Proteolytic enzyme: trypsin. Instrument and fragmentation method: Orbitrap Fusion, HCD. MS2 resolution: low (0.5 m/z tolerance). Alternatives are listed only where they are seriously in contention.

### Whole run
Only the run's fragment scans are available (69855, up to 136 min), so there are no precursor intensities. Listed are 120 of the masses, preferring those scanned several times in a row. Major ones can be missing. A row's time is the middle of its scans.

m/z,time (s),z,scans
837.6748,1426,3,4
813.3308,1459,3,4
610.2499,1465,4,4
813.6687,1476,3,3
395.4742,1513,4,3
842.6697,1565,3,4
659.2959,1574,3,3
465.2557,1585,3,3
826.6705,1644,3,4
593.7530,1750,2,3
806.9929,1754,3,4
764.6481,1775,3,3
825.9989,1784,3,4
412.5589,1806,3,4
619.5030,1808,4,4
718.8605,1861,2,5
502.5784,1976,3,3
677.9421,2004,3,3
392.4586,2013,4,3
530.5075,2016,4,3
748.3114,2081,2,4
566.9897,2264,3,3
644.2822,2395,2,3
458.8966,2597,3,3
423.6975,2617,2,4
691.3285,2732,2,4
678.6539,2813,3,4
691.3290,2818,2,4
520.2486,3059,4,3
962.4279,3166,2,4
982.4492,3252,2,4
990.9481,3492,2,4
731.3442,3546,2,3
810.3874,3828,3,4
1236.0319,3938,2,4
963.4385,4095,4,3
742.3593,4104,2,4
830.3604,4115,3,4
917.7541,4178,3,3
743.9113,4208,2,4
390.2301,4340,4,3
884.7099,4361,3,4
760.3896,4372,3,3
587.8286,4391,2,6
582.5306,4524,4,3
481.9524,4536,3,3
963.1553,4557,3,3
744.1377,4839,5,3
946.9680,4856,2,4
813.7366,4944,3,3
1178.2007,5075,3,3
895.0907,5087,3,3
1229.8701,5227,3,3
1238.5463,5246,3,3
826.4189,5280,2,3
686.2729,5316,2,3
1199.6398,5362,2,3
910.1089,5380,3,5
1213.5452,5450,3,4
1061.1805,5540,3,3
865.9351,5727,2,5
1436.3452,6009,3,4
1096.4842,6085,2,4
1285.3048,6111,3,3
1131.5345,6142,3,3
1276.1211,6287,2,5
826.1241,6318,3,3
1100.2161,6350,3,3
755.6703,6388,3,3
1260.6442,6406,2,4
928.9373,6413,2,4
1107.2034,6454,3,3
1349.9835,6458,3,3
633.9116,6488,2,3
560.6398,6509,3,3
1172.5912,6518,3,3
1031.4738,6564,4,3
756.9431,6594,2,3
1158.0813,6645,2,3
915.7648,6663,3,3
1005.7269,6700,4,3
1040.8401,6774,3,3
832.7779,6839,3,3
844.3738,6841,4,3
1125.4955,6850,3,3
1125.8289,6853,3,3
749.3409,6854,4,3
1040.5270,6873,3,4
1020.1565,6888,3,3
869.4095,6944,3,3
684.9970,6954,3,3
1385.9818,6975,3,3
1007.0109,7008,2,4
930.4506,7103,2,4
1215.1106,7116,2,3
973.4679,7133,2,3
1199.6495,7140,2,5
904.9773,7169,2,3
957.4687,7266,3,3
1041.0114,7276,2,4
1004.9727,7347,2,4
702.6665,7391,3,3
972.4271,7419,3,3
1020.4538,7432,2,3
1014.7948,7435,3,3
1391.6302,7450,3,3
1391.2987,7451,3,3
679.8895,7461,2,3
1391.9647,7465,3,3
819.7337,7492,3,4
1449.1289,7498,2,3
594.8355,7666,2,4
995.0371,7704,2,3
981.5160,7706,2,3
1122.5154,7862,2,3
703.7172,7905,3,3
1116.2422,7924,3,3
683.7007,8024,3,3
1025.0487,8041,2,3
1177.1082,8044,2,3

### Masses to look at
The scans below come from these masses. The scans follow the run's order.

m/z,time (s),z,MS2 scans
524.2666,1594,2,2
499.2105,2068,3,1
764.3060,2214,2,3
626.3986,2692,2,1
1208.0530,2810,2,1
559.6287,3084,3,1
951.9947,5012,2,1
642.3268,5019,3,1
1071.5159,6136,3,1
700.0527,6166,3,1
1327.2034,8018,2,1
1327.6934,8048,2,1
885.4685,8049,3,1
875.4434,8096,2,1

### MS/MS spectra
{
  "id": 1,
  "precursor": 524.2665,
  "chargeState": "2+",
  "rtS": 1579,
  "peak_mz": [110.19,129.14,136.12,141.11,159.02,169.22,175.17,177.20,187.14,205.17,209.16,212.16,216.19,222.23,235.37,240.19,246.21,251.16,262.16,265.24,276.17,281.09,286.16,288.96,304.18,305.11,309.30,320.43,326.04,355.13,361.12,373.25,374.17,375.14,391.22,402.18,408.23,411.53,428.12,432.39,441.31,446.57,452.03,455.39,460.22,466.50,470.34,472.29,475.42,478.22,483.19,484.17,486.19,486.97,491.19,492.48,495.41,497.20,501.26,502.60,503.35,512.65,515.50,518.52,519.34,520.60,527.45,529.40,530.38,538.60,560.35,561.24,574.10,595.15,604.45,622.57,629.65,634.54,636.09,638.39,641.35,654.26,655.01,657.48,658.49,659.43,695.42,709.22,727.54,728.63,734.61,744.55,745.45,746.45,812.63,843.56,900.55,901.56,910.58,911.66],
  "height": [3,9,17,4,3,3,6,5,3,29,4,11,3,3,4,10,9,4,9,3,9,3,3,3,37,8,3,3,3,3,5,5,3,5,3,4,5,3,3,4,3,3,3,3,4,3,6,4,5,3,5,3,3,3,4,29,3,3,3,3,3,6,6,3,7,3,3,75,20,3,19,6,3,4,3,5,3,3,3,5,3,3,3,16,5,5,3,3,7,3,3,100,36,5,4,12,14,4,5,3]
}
Best candidate: QFDKPGAER (99%)
What each peak is: y1 175.17, b2 276.17, y2 304.18, b3-H2O 373.25, b3 391.22, y4 432.39, b4 519.34, y5 529.40, y5 13C 530.38, y6 657.48, y6 13C 658.49, b7 744.55, b7 13C 745.45

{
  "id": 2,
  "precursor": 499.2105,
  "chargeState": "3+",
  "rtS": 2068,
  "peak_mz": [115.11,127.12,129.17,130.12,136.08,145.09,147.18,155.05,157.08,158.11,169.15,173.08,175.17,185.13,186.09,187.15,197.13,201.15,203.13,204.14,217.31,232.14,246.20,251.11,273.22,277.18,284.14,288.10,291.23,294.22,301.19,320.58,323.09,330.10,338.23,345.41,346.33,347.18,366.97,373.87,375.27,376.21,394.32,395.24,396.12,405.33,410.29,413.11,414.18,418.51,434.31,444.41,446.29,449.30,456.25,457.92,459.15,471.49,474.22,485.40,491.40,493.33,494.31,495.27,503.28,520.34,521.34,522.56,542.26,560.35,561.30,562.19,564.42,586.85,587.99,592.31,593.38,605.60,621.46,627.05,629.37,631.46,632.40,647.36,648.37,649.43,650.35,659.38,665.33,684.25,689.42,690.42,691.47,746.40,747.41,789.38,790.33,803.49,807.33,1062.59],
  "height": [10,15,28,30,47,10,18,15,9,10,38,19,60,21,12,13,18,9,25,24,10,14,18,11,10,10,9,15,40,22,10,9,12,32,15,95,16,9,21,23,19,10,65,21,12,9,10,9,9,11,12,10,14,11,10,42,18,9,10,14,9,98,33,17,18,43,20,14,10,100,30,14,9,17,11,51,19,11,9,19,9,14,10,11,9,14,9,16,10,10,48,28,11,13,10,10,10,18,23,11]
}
Best candidate: DSCQGDSGGPVVCSGK (90%)
What each peak is: y1-H2O 129.17, y1-NH3 130.12, y1 147.18, a2 175.17, b2-H2O 185.13, y2-NH3 187.15, b2 203.13, y2 204.14, y3-H2O 273.22, b3-H2O 288.10, y3 291.23, y7++ 345.41, y8++ 373.87, y4 394.32, y4 13C 395.24, b5-NH3 474.22, y5 493.33, y5 13C 494.31, y11++ 503.28, y6 592.31, y6 13C 593.38, y7 689.42, y7 13C 690.42, y8 746.40, y9 803.49, b9 807.33, y12 1062.59

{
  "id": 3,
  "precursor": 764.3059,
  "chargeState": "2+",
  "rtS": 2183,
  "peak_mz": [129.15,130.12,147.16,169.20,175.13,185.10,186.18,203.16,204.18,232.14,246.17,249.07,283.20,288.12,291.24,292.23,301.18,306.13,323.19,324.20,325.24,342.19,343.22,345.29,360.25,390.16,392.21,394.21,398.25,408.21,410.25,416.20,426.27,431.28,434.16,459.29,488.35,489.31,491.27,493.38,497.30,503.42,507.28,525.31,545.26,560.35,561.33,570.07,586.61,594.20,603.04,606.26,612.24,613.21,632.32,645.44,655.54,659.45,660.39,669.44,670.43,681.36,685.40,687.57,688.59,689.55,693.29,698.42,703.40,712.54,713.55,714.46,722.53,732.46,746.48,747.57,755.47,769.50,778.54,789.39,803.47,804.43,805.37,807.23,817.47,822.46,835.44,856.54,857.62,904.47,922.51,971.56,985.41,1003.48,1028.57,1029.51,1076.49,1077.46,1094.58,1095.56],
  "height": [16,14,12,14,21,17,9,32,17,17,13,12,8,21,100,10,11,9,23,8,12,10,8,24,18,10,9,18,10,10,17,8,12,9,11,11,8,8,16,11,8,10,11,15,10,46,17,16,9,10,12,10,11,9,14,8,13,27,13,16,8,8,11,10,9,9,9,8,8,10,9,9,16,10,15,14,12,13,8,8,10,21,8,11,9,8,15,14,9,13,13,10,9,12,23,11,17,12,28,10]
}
Best candidate: DSCQGDSGGPVVC[+31.9898]SGK (35%); alternatively something unlisted (65%)
What each peak is: y1-H2O 129.15, y1 147.16, a2 175.13, b2-H2O 185.10, b2 203.16, y2 204.18, b3-H2O 288.12, y3 291.24, b3 306.13, y4-H2O 408.21, b4-H2O 416.20, y4 426.27, b4 434.16, b5 491.27, y5-H2O 507.28, y5 525.31, b6 606.26, b7 693.29, y7-H2O 703.40, p-H2O++ 755.47, y8 778.54, y9-H2O 817.47, y9 835.44, b10 or y10-H2O 904.47, y10 922.51, b11-H2O 985.41, b11 1003.48, y12 1094.58, y12 13C 1095.56

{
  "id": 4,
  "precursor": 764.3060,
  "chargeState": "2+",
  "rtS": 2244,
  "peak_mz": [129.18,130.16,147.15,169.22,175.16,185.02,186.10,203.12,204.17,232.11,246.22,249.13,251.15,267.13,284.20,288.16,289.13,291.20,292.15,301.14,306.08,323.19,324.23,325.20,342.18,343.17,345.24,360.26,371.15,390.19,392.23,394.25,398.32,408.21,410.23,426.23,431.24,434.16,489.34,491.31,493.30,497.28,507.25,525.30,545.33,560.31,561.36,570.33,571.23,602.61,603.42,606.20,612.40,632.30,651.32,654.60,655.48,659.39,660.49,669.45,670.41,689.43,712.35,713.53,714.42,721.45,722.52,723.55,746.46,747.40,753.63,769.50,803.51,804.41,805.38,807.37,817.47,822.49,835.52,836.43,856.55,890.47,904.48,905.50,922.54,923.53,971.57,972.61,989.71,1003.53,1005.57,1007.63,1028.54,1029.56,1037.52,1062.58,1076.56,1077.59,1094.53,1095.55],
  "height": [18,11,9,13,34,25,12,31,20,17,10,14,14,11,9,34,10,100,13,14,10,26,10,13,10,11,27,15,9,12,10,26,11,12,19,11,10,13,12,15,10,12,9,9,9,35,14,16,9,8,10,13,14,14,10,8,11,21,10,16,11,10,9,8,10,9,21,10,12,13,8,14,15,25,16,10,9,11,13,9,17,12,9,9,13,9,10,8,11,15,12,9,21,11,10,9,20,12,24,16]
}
Best candidate: DSCQGDSGGPVVC[+31.9898]SGK (30%); alternatively something unlisted (70%)
What each peak is: y1-H2O 129.18, y1 147.15, a2 175.16, b2-H2O 185.02, b2 203.12, b3-H2O 288.16, y3 291.20, b3 306.08, y4 426.23, b4 434.16, b5 491.31, y5 525.30, b6 606.20, y7 721.45, b9 807.37, y9 835.52, y9 13C 836.43, b10 or y10-H2O 904.48, y10 922.54, y10 13C 923.53, b11 1003.53, y11 1037.52, y12 1094.53, y12 13C 1095.55

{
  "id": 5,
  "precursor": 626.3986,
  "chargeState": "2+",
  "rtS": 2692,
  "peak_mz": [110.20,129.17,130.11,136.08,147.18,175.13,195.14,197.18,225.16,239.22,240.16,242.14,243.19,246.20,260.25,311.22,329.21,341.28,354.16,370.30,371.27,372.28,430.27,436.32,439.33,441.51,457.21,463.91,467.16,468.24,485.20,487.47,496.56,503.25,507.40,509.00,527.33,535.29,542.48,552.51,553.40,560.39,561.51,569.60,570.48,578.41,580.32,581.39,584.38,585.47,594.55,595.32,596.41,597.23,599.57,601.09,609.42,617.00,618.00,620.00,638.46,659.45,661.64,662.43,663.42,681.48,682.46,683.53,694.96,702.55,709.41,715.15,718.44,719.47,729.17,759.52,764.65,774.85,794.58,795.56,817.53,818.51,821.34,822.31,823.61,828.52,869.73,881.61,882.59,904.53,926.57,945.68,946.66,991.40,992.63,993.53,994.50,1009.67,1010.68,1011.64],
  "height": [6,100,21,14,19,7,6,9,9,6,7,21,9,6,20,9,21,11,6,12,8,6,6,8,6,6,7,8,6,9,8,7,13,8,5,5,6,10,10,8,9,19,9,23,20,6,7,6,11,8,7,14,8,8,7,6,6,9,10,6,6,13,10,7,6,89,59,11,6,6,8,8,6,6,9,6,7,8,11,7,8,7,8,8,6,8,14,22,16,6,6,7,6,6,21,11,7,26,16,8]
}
Best candidate: LKQSLPPGLAVK at M+1 (90%); alternatively KKLSNAPRPLK (5%)
Different peptides fit this precursor.
What each peak is (best match): y1-H2O 129.17, y1 147.18, b2-NH3 225.16, b2 242.14, y2 246.20, y7++ 341.28, b3 370.30, y4 430.27, b4-H2O 439.33, y5 487.47, a5 542.48, b5-NH3 553.40, y11++ 569.60, y6 584.38, p-H2O++ 617.00, y7 681.48, b7 764.65, y8 794.58, y8 13C 795.56, y9 881.61, y9 13C 882.59, y10-NH3 992.63, y10-NH3 13C 993.53, y10 1009.67, y10 13C 1010.68

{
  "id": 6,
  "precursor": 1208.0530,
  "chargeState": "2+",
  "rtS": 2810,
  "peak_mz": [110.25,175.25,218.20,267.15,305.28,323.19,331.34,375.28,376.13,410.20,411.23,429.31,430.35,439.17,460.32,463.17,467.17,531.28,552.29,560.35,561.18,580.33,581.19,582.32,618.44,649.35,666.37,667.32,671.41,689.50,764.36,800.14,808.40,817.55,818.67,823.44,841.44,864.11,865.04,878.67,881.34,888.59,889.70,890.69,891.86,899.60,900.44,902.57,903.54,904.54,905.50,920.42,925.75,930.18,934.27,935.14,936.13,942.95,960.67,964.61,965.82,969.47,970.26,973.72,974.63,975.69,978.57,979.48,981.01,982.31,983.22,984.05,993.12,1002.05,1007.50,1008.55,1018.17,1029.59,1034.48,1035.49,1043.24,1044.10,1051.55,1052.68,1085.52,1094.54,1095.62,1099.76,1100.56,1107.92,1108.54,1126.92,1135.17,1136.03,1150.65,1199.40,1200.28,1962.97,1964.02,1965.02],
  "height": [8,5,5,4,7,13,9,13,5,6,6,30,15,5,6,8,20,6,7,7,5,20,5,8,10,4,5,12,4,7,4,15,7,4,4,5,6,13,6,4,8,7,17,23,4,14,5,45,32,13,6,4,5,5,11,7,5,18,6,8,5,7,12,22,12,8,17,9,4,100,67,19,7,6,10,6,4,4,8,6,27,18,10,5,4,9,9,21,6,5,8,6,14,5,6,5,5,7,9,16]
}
Best candidate: AEEHISSSHGDVDYAQASAELAK (99%)
What each peak is: immonium H 110.25, y2 218.20, y3 331.34, a4 439.17, y4 460.32, b4 467.17, y5 531.28, a5 552.29, b5 580.33, b5 13C 581.19, y6 618.44, b6-H2O 649.35, b6 667.32, y7-H2O 671.41, y7 689.50, b15++ 800.14, y8 817.55, b8-H2O 823.44, b8 841.44, b16++ 864.11, y9 888.59, b17++ 899.60, b18++ 942.95, b9 978.57, b9 13C 979.48, a10 1007.50, b20++ or y20++ 1043.24, y10 1051.55, y10 13C 1052.68, b22++ 1135.17, b11 1150.65

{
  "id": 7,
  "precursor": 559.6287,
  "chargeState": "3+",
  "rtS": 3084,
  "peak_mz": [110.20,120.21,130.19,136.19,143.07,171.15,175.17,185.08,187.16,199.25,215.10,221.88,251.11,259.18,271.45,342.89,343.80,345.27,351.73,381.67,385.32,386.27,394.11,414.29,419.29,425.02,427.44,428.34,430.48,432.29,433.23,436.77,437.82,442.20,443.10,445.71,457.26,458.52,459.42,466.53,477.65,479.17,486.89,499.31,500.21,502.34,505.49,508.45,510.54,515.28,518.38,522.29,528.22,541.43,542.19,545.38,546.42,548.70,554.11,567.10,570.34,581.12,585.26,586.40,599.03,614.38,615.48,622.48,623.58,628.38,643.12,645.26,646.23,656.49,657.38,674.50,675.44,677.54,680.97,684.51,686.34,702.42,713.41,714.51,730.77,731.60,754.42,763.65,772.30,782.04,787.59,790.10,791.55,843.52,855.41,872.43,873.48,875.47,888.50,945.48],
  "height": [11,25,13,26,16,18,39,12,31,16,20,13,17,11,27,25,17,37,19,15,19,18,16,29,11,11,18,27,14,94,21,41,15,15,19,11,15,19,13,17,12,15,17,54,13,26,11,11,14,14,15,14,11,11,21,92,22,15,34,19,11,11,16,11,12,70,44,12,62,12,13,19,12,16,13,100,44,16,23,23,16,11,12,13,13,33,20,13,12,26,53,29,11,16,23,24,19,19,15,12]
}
Best candidate: QHHALN[+0.9840]STLEISGLR (95%)
What each peak is: immonium H 110.20, y1 175.17, y3 345.27, b6++ 351.73, y4-H2O 414.29, y4 432.29, y4 13C 433.23, b8-H2O++ 436.77, b8++ 445.71, b4-NH3 457.26, b9++ 502.34, y5 545.38, y5 13C 546.42, b10++ 567.10, b5-NH3 570.34, b11-H2O++ 614.38, b11++ 623.58, y6 674.50, y6 13C 675.44, b6 702.42, y7 787.59, y8 888.50

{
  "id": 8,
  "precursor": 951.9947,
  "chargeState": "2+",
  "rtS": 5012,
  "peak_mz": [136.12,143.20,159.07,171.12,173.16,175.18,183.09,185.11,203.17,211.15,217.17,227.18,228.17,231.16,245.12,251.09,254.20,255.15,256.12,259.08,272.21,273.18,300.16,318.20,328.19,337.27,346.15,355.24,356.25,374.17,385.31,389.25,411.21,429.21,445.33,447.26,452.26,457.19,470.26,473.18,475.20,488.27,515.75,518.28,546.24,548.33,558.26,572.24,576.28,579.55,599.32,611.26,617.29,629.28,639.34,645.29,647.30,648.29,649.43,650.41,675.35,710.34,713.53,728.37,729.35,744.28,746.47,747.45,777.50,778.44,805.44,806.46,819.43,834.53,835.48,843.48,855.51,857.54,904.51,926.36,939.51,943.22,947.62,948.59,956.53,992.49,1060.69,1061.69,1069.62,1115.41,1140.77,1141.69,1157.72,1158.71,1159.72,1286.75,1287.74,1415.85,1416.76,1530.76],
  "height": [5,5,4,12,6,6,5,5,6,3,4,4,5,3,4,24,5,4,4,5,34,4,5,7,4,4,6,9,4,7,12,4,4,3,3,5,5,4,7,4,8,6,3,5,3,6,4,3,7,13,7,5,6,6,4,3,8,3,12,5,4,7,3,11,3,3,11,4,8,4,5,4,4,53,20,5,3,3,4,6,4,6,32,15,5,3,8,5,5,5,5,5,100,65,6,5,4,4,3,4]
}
Best candidate: VATTDEEPILGQTYLPR (99%)
What each peak is: immonium Y 136.12, a2 143.20, b2 171.12, y1 175.18, y2 or b3 272.21, b4-H2O 355.24, y3 385.31, b5-H2O 470.26, b5 488.27, y4 548.33, y10++ 579.55, b6-H2O 599.32, b6 617.29, y5 649.43, y5 13C 650.41, b7-H2O 728.37, b7-H2O 13C 729.35, b7 746.47, b7 13C 747.45, y6 777.50, y6 13C 778.44, y7 834.53, y7 13C 835.48, b8 843.48, y8 947.62, y8 13C 948.59, b9 956.53, y9 1060.69, y9 13C 1061.69, b10 1069.62, y10-NH3 1140.77, y10 1157.72, y10 13C 1158.71, y11 1286.75, y11 13C 1287.74, y12 1415.85, y12 13C 1416.76, y13 1530.76

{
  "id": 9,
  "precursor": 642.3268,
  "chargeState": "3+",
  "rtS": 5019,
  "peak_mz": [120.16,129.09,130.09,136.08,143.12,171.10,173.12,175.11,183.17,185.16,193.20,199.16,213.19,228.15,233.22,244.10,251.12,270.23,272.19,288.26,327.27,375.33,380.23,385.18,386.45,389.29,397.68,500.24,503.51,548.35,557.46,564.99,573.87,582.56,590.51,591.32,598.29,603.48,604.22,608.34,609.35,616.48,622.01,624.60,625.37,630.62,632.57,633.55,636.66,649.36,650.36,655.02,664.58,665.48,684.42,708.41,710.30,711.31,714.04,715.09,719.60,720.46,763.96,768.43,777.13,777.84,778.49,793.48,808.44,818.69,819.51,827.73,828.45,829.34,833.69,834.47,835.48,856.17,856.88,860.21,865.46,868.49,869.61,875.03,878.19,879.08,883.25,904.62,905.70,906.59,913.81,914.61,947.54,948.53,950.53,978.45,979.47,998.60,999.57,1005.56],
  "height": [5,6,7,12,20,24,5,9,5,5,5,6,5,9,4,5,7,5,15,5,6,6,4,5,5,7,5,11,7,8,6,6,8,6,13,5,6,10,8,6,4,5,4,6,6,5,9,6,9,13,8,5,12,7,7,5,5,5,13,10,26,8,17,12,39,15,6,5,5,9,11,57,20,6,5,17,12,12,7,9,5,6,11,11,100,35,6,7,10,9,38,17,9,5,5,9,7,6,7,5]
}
Best candidate: none found

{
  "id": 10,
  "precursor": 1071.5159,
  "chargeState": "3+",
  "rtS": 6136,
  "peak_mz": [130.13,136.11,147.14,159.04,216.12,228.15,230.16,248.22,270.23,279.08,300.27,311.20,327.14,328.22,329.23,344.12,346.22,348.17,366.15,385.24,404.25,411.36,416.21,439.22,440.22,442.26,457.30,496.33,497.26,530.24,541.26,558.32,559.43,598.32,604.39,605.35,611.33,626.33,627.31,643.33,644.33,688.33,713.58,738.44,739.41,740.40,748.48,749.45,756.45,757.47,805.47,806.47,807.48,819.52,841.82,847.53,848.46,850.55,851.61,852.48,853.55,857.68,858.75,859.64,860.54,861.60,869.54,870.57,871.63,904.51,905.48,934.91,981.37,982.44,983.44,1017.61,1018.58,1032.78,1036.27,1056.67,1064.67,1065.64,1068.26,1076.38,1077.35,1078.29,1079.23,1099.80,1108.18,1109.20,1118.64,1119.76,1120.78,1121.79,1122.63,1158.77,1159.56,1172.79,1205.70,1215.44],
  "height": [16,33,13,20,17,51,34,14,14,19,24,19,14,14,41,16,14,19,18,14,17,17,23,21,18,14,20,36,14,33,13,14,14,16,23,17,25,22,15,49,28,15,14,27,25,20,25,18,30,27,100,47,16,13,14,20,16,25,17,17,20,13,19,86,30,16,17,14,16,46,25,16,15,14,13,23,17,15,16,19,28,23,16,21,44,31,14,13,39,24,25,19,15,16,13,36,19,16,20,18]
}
Best candidate: unassigned

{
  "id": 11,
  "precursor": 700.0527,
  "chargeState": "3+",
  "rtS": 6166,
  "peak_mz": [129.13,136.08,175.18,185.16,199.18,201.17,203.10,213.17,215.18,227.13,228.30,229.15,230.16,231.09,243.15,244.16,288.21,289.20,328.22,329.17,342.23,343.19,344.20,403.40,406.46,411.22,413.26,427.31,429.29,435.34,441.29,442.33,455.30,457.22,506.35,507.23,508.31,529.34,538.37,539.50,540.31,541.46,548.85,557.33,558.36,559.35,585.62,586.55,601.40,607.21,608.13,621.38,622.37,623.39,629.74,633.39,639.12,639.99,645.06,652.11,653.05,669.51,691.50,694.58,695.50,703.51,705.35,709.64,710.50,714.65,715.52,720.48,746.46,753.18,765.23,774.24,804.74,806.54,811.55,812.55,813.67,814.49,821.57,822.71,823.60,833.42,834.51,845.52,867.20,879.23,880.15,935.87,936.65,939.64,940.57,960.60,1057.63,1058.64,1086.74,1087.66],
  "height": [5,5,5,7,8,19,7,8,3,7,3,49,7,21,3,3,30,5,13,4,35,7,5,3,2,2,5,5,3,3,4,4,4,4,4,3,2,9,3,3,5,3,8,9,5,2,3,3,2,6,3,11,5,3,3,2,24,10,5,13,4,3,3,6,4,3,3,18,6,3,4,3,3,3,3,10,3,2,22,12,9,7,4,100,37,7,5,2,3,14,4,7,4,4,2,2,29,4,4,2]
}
Best candidate: VELLPEN[+0.9840]SEFKPIVVDLR (95%)
What each peak is: y1 175.18, a2 201.17, b2 229.15, y2 288.21, b3 342.23, y3 403.40, b4 455.30, y5 601.40, y11++ 652.11, y12++ 709.64, y13++ 774.24, y7 811.55, y7 13C 812.55, y14++ 822.71, y15++ 879.23, y8 939.64, y8 13C 940.57, y9 1086.74, y9 13C 1087.66

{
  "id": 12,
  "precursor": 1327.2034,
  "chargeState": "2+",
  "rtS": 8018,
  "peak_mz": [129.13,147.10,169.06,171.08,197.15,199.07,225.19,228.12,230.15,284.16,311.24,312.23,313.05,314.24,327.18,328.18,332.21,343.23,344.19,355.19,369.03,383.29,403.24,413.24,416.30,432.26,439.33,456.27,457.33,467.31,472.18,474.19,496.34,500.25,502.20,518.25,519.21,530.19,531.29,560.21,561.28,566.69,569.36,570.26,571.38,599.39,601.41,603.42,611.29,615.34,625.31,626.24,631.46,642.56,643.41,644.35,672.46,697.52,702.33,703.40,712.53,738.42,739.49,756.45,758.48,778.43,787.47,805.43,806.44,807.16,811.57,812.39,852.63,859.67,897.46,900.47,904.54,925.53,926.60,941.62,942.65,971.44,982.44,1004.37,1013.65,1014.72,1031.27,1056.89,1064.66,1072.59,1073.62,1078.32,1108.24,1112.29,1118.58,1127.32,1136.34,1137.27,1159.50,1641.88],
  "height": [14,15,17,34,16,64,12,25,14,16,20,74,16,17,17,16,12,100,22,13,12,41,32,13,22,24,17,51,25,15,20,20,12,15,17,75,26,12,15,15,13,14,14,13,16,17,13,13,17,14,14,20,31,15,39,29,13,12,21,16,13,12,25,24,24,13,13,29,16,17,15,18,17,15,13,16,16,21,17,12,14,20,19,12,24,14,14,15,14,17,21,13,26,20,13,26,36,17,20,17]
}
Best candidate: VVIAPSFADIFYGNSFNNQLLPVK (99%)
What each peak is: y1-H2O 129.13, y1 147.10, a2 171.08, b2 199.07, y2-H2O 228.12, a3 284.16, b3 312.23, y3 343.23, a4 355.19, b4 383.29, y4-NH3 439.33, y4 456.27, y5 569.36, y6 697.52, y7 811.57, b9 900.47, y8 925.53, b10 1013.65, b10 13C 1014.72, y9 1072.59, y20++ 1136.34, y10 1159.50

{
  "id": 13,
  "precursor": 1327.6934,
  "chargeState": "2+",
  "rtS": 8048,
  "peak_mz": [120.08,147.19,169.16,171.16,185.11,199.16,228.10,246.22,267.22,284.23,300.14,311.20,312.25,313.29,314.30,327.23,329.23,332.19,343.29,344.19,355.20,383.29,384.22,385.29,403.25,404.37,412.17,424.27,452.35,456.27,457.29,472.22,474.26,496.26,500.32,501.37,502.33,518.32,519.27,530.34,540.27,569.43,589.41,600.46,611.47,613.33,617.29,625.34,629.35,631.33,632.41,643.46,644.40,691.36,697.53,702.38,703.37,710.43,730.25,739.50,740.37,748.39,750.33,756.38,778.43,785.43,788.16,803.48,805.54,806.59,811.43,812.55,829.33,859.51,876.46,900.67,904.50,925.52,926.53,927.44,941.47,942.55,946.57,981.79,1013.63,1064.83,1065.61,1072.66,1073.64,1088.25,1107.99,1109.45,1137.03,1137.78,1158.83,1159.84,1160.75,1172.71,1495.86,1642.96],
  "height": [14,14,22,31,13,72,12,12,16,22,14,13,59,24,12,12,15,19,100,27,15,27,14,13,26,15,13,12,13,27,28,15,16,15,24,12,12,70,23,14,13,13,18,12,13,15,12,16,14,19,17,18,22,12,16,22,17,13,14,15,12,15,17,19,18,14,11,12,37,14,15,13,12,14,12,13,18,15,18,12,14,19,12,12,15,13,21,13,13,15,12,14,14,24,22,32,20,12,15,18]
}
Against scan 12, the neutral mass is about 0.98 Da heavier. Recurring here: scan 12's y3, y4, y5, y6, y7, y8, y9 and y10.
Best candidate: VVIAPSFADIFYGN[+0.9840]SFNNQLLPVK (60%); alternatively VVIAPSFADIFYGNSFNN[+0.9840]QLLPVK (15%); alternatively VVIAPSFADIFYGNSFN[+0.9840]NQLLPVK (10%)
Localization is not certain.
What each peak is (best match): immonium F 120.08, y1 147.19, a2 171.16, b2 199.16, y2 246.22, a3 284.23, b3 312.25, y3 343.29, a4 355.20, b4 383.29, a5 452.35, y4 456.27, y5 569.43, y6 697.53, b8 785.43, y7 811.43, y8 925.52, b10 1013.63, y9 1072.66, y19++ 1088.25, y10 1159.84, b14 1495.86

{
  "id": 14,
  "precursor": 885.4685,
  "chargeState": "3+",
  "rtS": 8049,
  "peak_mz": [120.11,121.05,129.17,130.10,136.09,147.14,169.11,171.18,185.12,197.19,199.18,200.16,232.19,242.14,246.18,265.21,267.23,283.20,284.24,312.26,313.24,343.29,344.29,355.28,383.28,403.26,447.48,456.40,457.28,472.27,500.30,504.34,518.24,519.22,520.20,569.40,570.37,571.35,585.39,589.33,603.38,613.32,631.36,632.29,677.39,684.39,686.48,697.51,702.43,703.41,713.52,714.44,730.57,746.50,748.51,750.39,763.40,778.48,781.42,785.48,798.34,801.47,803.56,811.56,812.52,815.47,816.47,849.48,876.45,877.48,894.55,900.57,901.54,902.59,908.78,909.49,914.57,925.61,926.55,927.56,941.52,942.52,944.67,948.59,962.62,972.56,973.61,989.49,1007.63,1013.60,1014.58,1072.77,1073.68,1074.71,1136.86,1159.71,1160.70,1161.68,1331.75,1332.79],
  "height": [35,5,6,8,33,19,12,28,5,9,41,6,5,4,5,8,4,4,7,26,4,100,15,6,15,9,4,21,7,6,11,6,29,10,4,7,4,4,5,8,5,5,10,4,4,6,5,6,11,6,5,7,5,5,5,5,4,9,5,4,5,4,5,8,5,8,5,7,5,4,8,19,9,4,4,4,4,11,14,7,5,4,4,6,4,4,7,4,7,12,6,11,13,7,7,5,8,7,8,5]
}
Against scan 12, this peptide measures about 0.99 Da heavier. Recurring here: that scan's b4, b9, b10, y1, y3, y4, y5 and y6.
Best candidate: VVIAPSFADIFYGNSFNN[+0.9840]QLLPVK (50%); alternatively VVIAPSFADIFYGNSFN[+0.9840]NQLLPVK (40%)
Localization is not certain.
What each peak is (best match): immonium F 120.11, y1-H2O 129.17, y1-NH3 130.10, immonium Y 136.09, y1 147.14, a2 171.18, b2 199.18, y2 246.18, b3 312.26, y3 343.29, b4 383.28, y4 456.40, y4 13C 457.28, y5 569.40, y6 697.51, b7 714.44, b8 785.48, b9 900.57, b9 13C 901.54, y8-NH3 909.49, y8 926.55, y8 13C 927.56, b10 1013.60, b10 13C 1014.58, y9 1073.68, y9 13C 1074.71, y12 1331.75, y12 13C 1332.79

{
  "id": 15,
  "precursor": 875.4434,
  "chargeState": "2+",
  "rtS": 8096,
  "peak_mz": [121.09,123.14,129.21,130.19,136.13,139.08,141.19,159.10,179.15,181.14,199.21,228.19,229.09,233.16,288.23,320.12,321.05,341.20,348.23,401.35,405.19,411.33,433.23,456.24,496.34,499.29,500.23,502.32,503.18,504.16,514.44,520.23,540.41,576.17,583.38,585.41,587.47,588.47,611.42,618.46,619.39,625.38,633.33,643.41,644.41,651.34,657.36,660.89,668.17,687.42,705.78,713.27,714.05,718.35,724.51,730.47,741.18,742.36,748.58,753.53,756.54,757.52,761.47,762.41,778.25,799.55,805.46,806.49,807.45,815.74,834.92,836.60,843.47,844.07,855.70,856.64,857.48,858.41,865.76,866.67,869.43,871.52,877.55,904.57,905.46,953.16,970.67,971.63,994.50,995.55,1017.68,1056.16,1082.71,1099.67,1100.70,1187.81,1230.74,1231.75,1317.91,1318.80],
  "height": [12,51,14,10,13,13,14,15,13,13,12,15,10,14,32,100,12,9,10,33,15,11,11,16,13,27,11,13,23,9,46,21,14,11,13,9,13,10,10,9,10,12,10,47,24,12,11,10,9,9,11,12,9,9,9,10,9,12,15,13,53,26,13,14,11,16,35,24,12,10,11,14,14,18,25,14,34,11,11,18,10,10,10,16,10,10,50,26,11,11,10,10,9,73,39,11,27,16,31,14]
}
Best candidate: GDM[+15.9949]LSMEDVLEILRI (99%)
What each peak is: y2 288.23, b3 320.12, y3 401.35, a4 405.19, b4 433.23, b5-H2O 502.32, y4 514.44, b5 520.23, b6-H2O 633.33, y5 643.41, y5 13C 644.41, b6 651.34, y6 756.54, y6 13C 757.52, b7-H2O 762.41, y7 855.70, y7 13C 856.64, p-H2O++ 866.67, y8 970.67, y8 13C 971.63, b9 994.50, y9 1099.67, y9 13C 1100.70, y10 1230.74, y10 13C 1231.75, y11 1317.91, y11 13C 1318.80

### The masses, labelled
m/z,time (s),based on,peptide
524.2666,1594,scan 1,QFDKPGAER
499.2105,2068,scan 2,DSCQGDSGGPVVCSGK
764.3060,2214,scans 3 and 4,DSCQGDSGGPVVC[+31.9898]SGK (only a guess)
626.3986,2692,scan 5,LKQSLPPGLAVK at M+1
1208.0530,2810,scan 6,AEEHISSSHGDVDYAQASAELAK
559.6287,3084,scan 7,QHHALN[+0.9840]STLEISGLR
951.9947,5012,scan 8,VATTDEEPILGQTYLPR
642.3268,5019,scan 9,not assigned
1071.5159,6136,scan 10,not assigned
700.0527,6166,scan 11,VELLPEN[+0.9840]SEFKPIVVDLR
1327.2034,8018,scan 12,VVIAPSFADIFYGNSFNNQLLPVK
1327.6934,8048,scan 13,VVIAPSFADIFYGN[+0.9840]SFNNQLLPVK (site uncertain)
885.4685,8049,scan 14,VVIAPSFADIFYGNSFNN[+0.9840]QLLPVK (site uncertain)
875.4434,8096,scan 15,GDM[+15.9949]LSMEDVLEILRI